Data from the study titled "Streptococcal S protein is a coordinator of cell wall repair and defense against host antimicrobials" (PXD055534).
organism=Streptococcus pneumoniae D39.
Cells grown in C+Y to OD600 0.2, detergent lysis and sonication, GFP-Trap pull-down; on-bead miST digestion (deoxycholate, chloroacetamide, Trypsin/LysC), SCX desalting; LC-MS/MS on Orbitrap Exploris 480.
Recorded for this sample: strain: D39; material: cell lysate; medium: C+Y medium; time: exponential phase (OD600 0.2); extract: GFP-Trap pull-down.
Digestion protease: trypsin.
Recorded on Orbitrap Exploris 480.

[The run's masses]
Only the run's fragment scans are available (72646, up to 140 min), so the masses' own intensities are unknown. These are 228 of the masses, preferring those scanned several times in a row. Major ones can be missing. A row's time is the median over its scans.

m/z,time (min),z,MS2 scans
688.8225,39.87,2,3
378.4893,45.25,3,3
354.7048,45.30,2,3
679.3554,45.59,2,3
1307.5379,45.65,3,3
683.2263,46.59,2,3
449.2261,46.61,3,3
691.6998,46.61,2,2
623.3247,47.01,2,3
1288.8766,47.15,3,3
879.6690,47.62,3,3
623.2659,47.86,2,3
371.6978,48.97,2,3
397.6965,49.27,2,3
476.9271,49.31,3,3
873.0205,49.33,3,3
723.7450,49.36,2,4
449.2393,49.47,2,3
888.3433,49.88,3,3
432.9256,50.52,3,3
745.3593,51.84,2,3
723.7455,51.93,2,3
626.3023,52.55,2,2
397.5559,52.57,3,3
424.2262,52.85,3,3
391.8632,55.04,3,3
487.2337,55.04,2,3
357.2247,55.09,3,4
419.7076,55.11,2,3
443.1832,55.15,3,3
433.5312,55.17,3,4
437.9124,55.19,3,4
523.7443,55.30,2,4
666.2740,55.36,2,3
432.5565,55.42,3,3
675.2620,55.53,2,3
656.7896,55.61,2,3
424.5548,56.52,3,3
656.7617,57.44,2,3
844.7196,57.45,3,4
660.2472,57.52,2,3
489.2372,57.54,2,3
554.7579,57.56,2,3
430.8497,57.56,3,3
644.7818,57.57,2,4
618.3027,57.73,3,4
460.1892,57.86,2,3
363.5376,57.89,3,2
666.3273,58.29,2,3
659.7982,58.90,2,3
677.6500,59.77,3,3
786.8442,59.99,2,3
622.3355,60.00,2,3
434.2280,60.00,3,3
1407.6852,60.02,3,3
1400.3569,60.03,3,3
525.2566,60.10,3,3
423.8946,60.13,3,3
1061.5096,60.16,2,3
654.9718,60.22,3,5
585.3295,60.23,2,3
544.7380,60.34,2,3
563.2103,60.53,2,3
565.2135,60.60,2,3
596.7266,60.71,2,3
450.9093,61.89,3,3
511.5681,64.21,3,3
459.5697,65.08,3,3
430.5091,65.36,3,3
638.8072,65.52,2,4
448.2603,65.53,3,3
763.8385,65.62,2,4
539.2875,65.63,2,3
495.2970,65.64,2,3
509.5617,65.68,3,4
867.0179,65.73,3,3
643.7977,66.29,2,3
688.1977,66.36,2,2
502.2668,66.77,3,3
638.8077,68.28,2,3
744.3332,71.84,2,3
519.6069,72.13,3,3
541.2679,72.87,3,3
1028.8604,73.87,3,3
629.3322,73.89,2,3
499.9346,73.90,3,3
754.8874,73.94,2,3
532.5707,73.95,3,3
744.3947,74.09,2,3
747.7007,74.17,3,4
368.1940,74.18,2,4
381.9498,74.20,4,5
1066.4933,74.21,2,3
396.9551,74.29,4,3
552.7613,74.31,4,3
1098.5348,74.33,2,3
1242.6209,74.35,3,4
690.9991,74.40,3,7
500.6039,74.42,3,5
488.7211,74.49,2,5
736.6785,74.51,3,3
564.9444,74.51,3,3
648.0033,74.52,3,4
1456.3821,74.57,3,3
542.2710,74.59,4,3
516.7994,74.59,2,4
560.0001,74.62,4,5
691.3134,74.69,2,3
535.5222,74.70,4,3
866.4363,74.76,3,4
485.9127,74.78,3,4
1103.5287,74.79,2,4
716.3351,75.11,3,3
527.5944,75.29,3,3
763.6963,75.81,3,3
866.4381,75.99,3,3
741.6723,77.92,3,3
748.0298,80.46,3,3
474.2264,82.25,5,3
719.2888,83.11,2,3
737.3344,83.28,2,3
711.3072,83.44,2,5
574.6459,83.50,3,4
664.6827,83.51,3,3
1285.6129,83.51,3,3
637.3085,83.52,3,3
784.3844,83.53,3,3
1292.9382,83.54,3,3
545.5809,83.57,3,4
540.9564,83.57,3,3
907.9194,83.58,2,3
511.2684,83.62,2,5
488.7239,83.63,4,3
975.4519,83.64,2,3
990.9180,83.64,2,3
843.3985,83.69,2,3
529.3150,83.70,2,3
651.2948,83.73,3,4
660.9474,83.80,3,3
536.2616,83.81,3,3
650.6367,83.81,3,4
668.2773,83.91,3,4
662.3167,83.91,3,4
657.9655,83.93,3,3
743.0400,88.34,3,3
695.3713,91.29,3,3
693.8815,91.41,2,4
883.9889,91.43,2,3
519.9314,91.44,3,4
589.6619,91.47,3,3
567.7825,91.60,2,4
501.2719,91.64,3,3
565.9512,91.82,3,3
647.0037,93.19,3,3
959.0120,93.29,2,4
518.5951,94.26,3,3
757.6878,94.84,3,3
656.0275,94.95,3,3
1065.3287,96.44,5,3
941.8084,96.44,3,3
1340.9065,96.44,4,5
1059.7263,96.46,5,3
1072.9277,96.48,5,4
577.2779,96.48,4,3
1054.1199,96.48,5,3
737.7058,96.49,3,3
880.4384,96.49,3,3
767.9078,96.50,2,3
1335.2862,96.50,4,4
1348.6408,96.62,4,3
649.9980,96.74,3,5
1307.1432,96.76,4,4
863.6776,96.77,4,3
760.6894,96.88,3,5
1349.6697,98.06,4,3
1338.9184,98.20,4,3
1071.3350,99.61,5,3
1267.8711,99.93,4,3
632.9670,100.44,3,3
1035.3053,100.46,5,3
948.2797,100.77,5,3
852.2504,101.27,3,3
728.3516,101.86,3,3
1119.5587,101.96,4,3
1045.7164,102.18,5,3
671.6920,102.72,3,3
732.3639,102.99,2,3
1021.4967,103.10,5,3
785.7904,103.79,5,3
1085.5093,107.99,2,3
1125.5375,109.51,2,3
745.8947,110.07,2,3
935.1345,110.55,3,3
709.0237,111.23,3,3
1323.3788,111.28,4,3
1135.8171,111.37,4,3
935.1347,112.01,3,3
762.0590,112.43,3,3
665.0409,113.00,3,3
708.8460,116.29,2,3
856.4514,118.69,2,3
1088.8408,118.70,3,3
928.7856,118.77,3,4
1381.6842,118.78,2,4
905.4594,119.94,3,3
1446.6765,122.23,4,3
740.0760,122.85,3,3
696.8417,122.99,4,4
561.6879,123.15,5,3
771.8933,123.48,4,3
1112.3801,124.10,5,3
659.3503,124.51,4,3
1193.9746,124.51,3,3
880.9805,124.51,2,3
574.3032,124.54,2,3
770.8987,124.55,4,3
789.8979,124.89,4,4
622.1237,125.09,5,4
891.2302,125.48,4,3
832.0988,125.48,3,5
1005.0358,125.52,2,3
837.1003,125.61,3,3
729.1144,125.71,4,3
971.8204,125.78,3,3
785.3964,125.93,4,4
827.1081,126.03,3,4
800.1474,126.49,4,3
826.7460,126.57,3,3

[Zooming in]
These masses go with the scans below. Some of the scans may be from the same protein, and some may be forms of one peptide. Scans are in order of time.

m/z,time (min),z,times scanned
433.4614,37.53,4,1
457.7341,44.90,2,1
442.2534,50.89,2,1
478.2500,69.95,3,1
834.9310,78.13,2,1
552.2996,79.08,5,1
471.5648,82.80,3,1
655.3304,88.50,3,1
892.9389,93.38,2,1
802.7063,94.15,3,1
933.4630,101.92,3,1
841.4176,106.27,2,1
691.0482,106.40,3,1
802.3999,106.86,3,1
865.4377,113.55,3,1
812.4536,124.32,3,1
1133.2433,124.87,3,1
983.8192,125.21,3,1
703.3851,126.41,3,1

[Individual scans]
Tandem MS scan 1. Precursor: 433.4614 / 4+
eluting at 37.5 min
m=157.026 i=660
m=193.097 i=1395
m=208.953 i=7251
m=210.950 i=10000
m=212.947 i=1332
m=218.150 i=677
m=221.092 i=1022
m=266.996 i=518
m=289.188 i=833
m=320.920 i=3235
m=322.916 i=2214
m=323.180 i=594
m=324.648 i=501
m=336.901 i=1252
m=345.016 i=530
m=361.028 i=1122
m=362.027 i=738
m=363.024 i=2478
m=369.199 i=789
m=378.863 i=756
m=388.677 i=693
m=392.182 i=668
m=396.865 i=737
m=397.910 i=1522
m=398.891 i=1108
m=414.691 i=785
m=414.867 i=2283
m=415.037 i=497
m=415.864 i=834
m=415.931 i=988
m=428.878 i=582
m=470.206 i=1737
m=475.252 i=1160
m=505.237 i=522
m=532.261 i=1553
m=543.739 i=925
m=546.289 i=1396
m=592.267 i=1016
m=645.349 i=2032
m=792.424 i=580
Peaks accounted for: a2 (193.097), y2 (218.150), b2 (221.092), y3 (289.188), y7++ (323.180), b9++ (470.206), y5 (475.252), b15+++ (505.237), b10++ (543.739), y6 (546.289), y7 (645.349), y8 (792.424)
Proposed peptides:
#1 YGAHGTSHQFVAGEAAK (fairly high)
Source protein: Acetate kinase (ackA, Q04IC8)

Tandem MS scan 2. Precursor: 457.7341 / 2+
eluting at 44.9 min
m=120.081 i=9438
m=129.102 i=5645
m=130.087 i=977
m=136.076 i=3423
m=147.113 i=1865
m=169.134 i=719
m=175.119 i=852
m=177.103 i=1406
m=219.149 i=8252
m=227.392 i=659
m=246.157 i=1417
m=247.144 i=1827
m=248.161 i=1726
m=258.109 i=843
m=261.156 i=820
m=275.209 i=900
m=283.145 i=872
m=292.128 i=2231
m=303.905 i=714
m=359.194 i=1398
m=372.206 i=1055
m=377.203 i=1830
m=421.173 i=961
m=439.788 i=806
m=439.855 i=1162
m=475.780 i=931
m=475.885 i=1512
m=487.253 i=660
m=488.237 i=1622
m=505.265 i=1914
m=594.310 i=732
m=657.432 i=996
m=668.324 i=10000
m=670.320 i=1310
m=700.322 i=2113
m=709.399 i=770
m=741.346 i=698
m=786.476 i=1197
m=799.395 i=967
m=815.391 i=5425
Peaks accounted for: imm(F) (120.081), y1-H2O (129.102), y1-NH3 (130.087), imm(Y) (136.076), y1 (147.113), a2 (219.149), b2 (247.144), y2 (248.161), int(QE) (258.109), int(YQ) (292.128), y3-H2O (359.194), y3 (377.203), int(YQE) (421.173), y4-H2O (487.253), y4-NH3 (488.237), y4 (505.265), y5 (668.324), y6 (815.391)
Proposed peptides:
#1 VFYQETK (high)
Source protein: DNA-directed RNA polymerase subunit epsilon (rpoY, Q04MU7)

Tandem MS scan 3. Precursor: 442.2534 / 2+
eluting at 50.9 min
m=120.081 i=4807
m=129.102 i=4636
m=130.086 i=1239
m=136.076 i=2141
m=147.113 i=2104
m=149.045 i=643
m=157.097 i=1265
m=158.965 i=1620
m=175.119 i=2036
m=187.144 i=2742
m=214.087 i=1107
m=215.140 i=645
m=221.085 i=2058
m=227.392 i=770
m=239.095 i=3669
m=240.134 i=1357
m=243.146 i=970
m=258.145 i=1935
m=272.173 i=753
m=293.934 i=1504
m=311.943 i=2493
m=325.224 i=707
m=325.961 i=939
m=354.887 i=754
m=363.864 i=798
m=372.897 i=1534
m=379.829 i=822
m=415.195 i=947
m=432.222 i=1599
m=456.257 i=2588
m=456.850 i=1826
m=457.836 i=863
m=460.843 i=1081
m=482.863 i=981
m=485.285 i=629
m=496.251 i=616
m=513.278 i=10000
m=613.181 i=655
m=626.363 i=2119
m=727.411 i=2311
Peaks accounted for: a2 (129.102), b2 (157.097), y1 (175.119), int(TI-CO) (187.144), int(TI) (215.140), b3-H2O (240.134), b3 (258.145), y2 (272.173), y4 (456.257), y5-NH3 (496.251), y5 (513.278), y6 (626.363), y7 (727.411)
Proposed peptides:
#1 GVTIGPSPR (high)
Source protein: Choline binding protein F (cbpF, A0A0H2ZND3)

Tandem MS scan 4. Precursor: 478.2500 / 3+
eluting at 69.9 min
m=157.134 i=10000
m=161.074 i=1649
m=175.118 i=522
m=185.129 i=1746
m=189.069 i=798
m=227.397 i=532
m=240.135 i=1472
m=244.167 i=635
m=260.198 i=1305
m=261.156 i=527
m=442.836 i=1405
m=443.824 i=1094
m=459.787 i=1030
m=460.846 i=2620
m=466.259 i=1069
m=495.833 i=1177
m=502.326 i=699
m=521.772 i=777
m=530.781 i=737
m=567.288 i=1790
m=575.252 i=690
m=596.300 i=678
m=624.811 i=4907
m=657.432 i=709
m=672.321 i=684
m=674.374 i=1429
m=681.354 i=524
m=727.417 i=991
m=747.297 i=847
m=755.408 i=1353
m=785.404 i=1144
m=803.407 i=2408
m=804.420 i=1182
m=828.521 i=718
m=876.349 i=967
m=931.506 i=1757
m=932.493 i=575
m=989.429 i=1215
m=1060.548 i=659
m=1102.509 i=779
Peaks accounted for: a2 (157.134), int(GM-CO) (161.074), b2 (185.129), int(GM) (189.069), y2 (260.198), y8++ (466.259), y4 (502.326), y9-H2O++ (521.772), y9++ (530.781), y10++ (596.300), y11++ (624.811), y6 (674.374), y12++ (681.354), y7-H2O (785.404), y7 (803.407), y8 (931.506), y9 (1060.548)
Proposed peptides:
#1 ALGMEKEGDELIK (high)
Source protein: Iron-compound ABC transporter, iron compound-binding protein (SPD_0915, A0A0H2ZRN8)

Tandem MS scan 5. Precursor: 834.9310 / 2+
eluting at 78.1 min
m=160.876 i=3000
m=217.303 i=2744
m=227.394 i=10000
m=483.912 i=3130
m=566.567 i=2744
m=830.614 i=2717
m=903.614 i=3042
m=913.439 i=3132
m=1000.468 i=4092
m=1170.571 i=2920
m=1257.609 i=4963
Peaks accounted for: y9 (913.439), y10 (1000.468), y12 (1170.571), y13 (1257.609)
Proposed peptides:
#1 QVAISGLSPDAEPSAAR (fairly high)
Source protein: Zinc-binding lipoprotein AdcA (adcA, O05703)

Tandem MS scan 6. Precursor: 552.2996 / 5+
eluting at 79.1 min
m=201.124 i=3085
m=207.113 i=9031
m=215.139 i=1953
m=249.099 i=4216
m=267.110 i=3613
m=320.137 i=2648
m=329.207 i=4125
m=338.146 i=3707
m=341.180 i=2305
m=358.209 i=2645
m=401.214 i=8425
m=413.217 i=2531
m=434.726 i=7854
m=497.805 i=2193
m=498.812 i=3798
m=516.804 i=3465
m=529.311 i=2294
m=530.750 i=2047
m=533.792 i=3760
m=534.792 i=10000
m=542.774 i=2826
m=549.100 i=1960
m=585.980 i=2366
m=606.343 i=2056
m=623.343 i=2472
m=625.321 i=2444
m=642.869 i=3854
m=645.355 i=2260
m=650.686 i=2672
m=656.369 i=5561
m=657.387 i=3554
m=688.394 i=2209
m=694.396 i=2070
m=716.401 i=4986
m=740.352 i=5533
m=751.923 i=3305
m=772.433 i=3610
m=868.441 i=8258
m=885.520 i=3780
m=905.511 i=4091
Peaks accounted for: b2-H2O (249.099), b2 (267.110), b3-H2O (320.137), y5++ (329.207), b3 (338.146), y3 (401.214), y4 (529.311), y16+++ (623.343), y11++ (642.869), y17+++ (656.369), y12++ (716.401), y13++ (751.923), y6 (772.433), y7 (885.520)
Proposed peptides:
#1 EHAPDKIVLDHAFGQTILDKKPER (high)
Source protein: Iron-compound ABC transporter, iron compound-binding protein (SPD_0915, A0A0H2ZRN8)

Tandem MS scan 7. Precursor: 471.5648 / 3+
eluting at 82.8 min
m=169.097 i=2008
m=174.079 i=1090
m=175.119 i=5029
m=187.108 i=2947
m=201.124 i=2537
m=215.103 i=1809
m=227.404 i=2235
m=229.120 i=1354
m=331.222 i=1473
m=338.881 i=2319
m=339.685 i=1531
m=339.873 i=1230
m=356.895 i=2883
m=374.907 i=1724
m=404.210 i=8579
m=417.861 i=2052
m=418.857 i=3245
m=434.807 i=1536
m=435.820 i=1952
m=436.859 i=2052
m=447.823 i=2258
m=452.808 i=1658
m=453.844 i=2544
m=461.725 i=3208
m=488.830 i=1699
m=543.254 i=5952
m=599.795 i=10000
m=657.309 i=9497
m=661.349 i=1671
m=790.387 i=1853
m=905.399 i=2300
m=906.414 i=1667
Peaks accounted for: y1 (175.119), a2 (187.108), int(DL-CO) (201.124), b2 (215.103), int(DL) (229.120), y2 (331.222), y5++ (339.685), y6++ (404.210), y7++ (461.725), y8++ (543.254), y9++ (599.795), y10++ (657.309), y5-NH3 (661.349), y6-NH3 (790.387), y7-NH3 (905.399)
Proposed peptides:
#1 VDLYDEAFERR (high)
Source protein: Exonuclease (SPD_0879, A0A0H2ZM96)

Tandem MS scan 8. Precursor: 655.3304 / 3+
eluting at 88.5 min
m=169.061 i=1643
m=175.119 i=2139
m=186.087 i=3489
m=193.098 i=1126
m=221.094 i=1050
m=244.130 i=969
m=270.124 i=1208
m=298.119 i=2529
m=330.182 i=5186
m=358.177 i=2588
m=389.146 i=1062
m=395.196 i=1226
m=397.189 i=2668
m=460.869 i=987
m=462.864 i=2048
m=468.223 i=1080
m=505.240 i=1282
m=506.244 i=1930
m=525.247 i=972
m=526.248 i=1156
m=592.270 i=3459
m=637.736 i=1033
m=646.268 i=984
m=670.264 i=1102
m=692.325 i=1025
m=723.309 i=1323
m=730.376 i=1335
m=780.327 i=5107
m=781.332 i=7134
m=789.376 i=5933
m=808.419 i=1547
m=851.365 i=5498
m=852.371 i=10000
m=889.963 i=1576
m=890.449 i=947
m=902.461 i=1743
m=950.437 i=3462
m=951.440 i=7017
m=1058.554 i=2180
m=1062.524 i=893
Peaks accounted for: b2-NH3 (169.061), b2 (186.087), int(GVS) (244.130), b4-NH3 (389.146), y6++ (395.196), b5 (505.240), y4 (506.244), b6 (592.270), y5 (692.325), y13++ (730.376), y6 (789.376), y15++ (808.419), y16++ (889.963), y7 (902.461), y9 (1058.554), b11 (1062.524)
Proposed peptides:
#1 ANYGVSADKGVLPWTEEK (high)
Source protein: Iron-compound ABC transporter, iron compound-binding protein (SPD_0915, A0A0H2ZRN8)

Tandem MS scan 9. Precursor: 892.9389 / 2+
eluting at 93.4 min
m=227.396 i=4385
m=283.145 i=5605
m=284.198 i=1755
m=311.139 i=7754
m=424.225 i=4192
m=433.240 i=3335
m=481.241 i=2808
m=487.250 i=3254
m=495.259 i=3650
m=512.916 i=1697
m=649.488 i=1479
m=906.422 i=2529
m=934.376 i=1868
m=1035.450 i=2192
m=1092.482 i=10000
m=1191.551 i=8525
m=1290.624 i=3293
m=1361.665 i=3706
Peaks accounted for: a2 (283.145), int(IAV) (284.198), b2 (311.139), b3 (424.225), y4 (433.240), b4 (495.259), y8 (906.422), y9 (1035.450), y10 (1092.482), y11 (1191.551), y12 (1290.624), y13 (1361.665)
Proposed peptides:
#1 FYIAVVGETNEESQAK (high)
Source protein: Phosphoglucomutase (pgm, A0A0H2ZN08)

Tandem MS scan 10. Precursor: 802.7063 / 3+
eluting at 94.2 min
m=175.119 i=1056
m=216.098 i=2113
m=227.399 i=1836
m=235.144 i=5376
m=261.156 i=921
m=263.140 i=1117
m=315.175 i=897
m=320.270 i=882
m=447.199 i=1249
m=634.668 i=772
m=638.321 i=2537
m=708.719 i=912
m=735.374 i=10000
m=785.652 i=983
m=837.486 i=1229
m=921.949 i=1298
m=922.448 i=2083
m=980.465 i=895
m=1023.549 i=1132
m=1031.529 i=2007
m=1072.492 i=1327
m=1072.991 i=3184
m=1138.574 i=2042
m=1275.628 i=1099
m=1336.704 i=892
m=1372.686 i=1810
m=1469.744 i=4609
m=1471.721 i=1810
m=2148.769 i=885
Peaks accounted for: y1 (175.119), a2 (235.144), b2 (263.140), int(PPHD) (447.199), y11++ (638.321), y13++ (735.374), y7 (837.486), y17++ (921.949), y17++ 13C (922.448), y9 (1023.549), y20++ (1072.492), y20++ 13C (1072.991), y10 (1138.574), y11 (1275.628), y12 (1372.686), y13 (1469.744)
Proposed peptides:
#1 VYGEDGGQMPPHDADALTTYIR (fairly high)
Source protein: Phosphoglucomutase (pgm, A0A0H2ZN08)

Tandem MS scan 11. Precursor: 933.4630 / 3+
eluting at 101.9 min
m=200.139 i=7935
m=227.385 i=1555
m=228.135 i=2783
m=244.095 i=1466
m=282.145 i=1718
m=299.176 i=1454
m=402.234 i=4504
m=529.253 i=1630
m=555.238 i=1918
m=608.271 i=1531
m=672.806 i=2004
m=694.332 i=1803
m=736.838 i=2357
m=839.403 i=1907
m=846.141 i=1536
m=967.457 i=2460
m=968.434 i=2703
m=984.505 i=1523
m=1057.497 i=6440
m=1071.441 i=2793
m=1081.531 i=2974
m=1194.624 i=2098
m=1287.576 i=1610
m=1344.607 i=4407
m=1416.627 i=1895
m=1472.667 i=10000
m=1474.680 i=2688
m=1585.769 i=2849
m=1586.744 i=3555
Peaks accounted for: a2 (200.139), b2 (228.135), int(AGD) (244.095), b3-NH3 (282.145), b3 (299.176), y4 (402.234), y9++ (529.253), b6-NH3 (555.238), y12++ (672.806), y14++ (736.838), b10-H2O (967.457), b10-NH3 (968.434), y9 (1057.497), b11-NH3 (1081.531), y11 (1287.576), y12 (1344.607), y14 (1472.667), y15 (1585.769)
Proposed peptides:
#1 QVAGDTANVELLIGAGTEPHEYEPSAK via the M+2 peak (fairly high)
Source protein: Zinc-binding lipoprotein AdcA (adcA, O05703)

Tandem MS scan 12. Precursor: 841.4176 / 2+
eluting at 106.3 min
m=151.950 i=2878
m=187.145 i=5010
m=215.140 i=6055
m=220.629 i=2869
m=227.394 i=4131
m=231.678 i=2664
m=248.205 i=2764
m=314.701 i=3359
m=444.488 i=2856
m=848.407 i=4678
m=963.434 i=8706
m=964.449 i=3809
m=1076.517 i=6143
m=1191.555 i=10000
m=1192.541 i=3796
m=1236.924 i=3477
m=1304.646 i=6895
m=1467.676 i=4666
Peaks accounted for: a2 (187.145), b2 (215.140), y8 (848.407), y9 (963.434), y10 (1076.517), y11 (1191.555), y12 (1304.646), y13 (1467.676)
Proposed peptides:
#1 TLYLDIDASSELEGR (fairly high)
Source protein: DNA-directed RNA polymerase subunit epsilon (rpoY, Q04MU7)

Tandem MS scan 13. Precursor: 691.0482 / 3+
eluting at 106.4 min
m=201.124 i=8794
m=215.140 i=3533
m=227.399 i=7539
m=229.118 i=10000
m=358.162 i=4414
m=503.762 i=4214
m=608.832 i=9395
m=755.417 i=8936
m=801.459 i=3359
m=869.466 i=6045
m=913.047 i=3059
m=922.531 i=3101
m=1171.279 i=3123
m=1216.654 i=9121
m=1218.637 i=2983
Peaks accounted for: a2 (201.124), b2 (229.118), b3 (358.162), y10++ (503.762), y12++ (608.832), y8 (755.417), y9 (869.466), y12 (1216.654)
Proposed peptides:
#1 VEELSLLAPLHNPANAAGVR (fairly high)
Source protein: Acetate kinase (ackA, Q04IC8)

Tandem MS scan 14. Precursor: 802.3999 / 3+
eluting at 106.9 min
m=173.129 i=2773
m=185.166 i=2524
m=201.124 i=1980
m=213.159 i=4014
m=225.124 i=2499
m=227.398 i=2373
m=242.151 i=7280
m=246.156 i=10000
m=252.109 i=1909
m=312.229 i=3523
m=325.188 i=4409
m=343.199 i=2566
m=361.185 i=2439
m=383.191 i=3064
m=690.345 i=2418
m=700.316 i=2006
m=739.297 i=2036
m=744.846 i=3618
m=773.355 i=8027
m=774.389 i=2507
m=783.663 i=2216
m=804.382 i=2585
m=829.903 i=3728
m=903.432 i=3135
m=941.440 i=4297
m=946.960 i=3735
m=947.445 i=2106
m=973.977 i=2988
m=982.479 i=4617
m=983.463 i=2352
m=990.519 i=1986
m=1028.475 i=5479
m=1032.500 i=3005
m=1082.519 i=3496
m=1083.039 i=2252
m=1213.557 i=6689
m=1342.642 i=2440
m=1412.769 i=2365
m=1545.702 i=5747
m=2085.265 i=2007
Peaks accounted for: int(TV-CO) (173.129), int(TV) (201.124), b2-NH3 (225.124), b2 (242.151), y2 (246.156), int(HN) (252.109), b3-H2O (325.188), b3 (343.199), y3 (361.185), y6 (690.345), y13++ (744.846), y14++ (773.355), y7 (804.382), y15++ (829.903), y16++ (903.432), y8 (941.440), y17++ (946.960), y18++ (982.479), y9 (1028.475), y20++ (1082.519), y11 (1213.557), y14 (1545.702)
Proposed peptides:
#1 LQTVASFLGFQGQSHNSLEDAR (high)
Source protein: Exonuclease (SPD_0879, A0A0H2ZM96)

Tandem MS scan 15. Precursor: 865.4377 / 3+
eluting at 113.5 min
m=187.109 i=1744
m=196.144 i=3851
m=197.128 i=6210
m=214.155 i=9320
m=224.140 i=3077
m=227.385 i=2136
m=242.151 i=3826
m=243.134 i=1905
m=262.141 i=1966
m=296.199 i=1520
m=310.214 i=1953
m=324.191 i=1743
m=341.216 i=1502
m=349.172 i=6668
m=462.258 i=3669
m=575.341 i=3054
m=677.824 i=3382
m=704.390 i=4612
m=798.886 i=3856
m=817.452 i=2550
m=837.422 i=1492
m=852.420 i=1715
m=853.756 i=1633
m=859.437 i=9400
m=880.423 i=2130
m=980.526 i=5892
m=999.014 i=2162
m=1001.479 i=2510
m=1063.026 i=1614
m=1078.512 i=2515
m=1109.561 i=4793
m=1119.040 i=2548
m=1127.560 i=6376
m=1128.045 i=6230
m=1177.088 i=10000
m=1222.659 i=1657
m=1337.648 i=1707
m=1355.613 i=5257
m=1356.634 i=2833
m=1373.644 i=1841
Peaks accounted for: a2 (214.155), b2-H2O (224.140), b2 (242.151), int(IE) (243.134), y2 (262.141), b3-NH3 (324.191), b3 (341.216), y3 (349.172), y4 (462.258), y5 (575.341), b11-H2O++ (677.824), y6 (704.390), b13-H2O++ (798.886), y7 (817.452), b7-NH3 (852.420), parent-H2O+++ (859.437), b14-H2O++ (880.423), y8 (980.526), b16-H2O++ (1001.479), y17++ (1063.026), b9-NH3 (1078.512), y9 (1109.561), y18-NH3++ (1119.040), y18++ (1127.560), y19++ (1177.088), y10 (1222.659), b11-NH3 (1355.613)
Proposed peptides:
#1 QLVEENRPEYNIEYIELLSDK (high)
Source protein: DNA-directed RNA polymerase subunit epsilon (rpoY, Q04MU7)

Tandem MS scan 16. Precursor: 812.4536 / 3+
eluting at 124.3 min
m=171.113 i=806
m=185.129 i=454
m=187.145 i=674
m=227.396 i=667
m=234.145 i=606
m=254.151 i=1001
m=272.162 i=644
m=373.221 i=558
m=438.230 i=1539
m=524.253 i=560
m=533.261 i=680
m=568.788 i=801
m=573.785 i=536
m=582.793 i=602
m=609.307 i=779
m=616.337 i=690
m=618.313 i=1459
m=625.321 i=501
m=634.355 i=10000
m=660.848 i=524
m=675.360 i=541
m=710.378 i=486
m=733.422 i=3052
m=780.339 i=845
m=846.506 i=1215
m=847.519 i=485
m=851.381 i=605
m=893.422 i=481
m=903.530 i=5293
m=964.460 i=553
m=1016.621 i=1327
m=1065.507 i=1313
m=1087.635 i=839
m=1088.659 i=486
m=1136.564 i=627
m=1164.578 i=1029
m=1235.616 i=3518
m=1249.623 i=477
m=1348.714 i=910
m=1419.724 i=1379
Peaks accounted for: b2 (171.113), int(IA) (185.129), y2 (234.145), b3-H2O (254.151), b3 (272.162), y4 (438.230), b10-H2O++ (524.253), b10++ (533.261), b11-H2O++ (573.785), b11++ (582.793), b12-H2O++ (609.307), y6-H2O (616.337), b12++ (618.313), y6 (634.355), b14++ (710.378), y7 (733.422), y8 (846.506), y9 (903.530), y10 (1016.621), b10 (1065.507), y11 (1087.635), b11 (1164.578), b12 (1235.616), b13 (1348.714), b14 (1419.724)
Proposed peptides:
#1 VATIAWGNHDVALALGIVPVGFSK (high)
Source protein: Iron-compound ABC transporter, iron compound-binding protein (SPD_0915, A0A0H2ZRN8)

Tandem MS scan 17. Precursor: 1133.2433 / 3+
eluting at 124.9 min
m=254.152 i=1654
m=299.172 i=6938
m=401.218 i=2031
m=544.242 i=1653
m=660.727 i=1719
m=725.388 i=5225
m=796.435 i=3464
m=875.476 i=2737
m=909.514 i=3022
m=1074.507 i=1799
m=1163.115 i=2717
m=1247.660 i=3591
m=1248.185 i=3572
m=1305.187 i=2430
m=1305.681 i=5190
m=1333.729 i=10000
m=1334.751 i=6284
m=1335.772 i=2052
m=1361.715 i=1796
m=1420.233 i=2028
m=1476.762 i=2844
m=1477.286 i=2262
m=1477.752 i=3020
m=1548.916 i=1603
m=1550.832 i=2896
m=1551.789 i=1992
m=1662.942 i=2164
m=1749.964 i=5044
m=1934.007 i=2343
Peaks accounted for: b3 (299.172), b5-NH3 (544.242), y7 (725.388), y8 (796.435), y17++ (875.476), y9 (909.514), b10 (1074.507), y24++ (1247.660), y25++ (1305.187), y25++ 13C (1305.681), y13 (1333.729), y26++ (1361.715), y28++ (1476.762), y16 (1662.942), y17 (1749.964)
Proposed peptides:
#1 ANLFDDLDGLNFEAISNSKPDVILAGYSGITK (fairly high)
Source protein: Iron-compound ABC transporter, iron compound-binding protein (SPD_0915, A0A0H2ZRN8)

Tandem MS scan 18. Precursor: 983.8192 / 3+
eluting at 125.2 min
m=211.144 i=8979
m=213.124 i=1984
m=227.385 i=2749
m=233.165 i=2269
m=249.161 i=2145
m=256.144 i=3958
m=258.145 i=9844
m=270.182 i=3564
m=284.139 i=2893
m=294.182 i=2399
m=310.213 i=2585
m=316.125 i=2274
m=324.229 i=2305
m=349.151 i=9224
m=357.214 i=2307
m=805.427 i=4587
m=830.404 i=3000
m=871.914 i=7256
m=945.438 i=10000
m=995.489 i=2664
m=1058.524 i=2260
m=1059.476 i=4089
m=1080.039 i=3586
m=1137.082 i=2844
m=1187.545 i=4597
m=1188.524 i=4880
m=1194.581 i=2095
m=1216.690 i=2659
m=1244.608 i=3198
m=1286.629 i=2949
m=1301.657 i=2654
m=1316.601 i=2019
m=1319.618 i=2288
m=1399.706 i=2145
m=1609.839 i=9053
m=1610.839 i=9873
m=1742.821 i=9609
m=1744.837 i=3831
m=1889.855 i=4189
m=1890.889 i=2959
Peaks accounted for: int(GLV) (270.182), y5++ (284.139), b3 (349.151), b8-H2O (830.404), y15++ (871.914), y16++ (945.438), y9 (1059.476), y19++ (1080.039), y10 (1188.524), y22++ (1244.608), y11 (1316.601), y15 (1742.821), y16 (1889.855)
Proposed peptides:
#1 ANYLTDLGLVFPESLKEFESEDSFAK (fairly high)
Source protein: Iron-compound ABC transporter, iron compound-binding protein (SPD_0915, A0A0H2ZRN8)

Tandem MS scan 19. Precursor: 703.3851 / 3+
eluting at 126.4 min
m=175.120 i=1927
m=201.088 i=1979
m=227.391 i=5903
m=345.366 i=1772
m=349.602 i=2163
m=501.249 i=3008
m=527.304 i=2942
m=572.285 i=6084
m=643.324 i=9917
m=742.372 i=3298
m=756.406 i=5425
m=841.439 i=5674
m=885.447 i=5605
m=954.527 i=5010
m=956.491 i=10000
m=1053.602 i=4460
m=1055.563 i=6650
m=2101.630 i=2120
Peaks accounted for: y1 (175.120), int(AE) (201.088), y3 (501.249), b10++ (527.304), y4 (572.285), y5 (643.324), b7 (742.372), y6 (756.406), b8 (841.439), y7 (885.447), b9 (954.527), y8 (956.491), b10 (1053.602), y9 (1055.563)
Proposed peptides:
#1 DKDAIQAVLVVAELAAYYR (high)
Source protein: Phosphoglucomutase (pgm, A0A0H2ZN08)

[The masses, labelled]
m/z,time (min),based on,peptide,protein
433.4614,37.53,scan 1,YGAHGTSHQFVAGEAAK,ackA
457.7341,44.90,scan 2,VFYQETK,rpoY
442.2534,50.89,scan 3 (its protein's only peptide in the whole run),GVTIGPSPR,cbpF (rests on one peptide)
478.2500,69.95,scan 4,ALGMEKEGDELIK,"Iron-compound ABC transporter, iron compound-binding protein (A0A0H2ZRN8)"
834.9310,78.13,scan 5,QVAISGLSPDAEPSAAR,adcA
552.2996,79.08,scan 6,EHAPDKIVLDHAFGQTILDKKPER,"Iron-compound ABC transporter, iron compound-binding protein (A0A0H2ZRN8)"
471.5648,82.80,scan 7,VDLYDEAFERR,Exonuclease (A0A0H2ZM96)
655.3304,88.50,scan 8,ANYGVSADKGVLPWTEEK,"Iron-compound ABC transporter, iron compound-binding protein (A0A0H2ZRN8)"
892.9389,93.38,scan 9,FYIAVVGETNEESQAK,pgm
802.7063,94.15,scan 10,VYGEDGGQMPPHDADALTTYIR,pgm
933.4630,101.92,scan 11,QVAGDTANVELLIGAGTEPHEYEPSAK via the M+2 peak,adcA
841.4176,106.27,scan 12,TLYLDIDASSELEGR,rpoY
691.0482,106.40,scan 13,VEELSLLAPLHNPANAAGVR,ackA
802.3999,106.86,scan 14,LQTVASFLGFQGQSHNSLEDAR,Exonuclease (A0A0H2ZM96)
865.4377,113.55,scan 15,QLVEENRPEYNIEYIELLSDK,rpoY
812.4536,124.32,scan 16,VATIAWGNHDVALALGIVPVGFSK,"Iron-compound ABC transporter, iron compound-binding protein (A0A0H2ZRN8)"
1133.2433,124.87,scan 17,ANLFDDLDGLNFEAISNSKPDVILAGYSGITK,"Iron-compound ABC transporter, iron compound-binding protein (A0A0H2ZRN8)"
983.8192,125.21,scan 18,ANYLTDLGLVFPESLKEFESEDSFAK,"Iron-compound ABC transporter, iron compound-binding protein (A0A0H2ZRN8)"
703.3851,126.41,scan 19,DKDAIQAVLVVAELAAYYR,pgm

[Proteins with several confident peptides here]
- Scans 1 and 13: 2 peptides of Acetate kinase (ackA, Q04IC8). These scans cover residues 111-130 and 175-191 of its 396 residues.
- Scans 2, 12 and 15: 3 peptides of DNA-directed RNA polymerase subunit epsilon (rpoY, Q04MU7). These scans cover residues 5-11, 22-36 and 41-61 of its 77 residues.
- Scans 4, 6, 8, 16, 17 and 18: 6 peptides of Iron-compound ABC transporter, iron compound-binding protein (SPD_0915, A0A0H2ZRN8). These scans cover residues 34-99, 107-138, 172-184 and 232-257 of its 341 residues.
- Scans 5 and 11: 2 peptides of Zinc-binding lipoprotein AdcA (adcA, O05703). These scans cover residues 44-70 and 218-234 of its 501 residues.
- Scans 7 and 14: 2 peptides of Exonuclease (SPD_0879, A0A0H2ZM96). These scans cover residues 113-123 and 135-156 of its 196 residues.
- Scans 9, 10 and 19: 3 peptides of Phosphoglucomutase (pgm, A0A0H2ZN08). These scans cover residues 155-176, 416-434 and 544-559 of its 572 residues.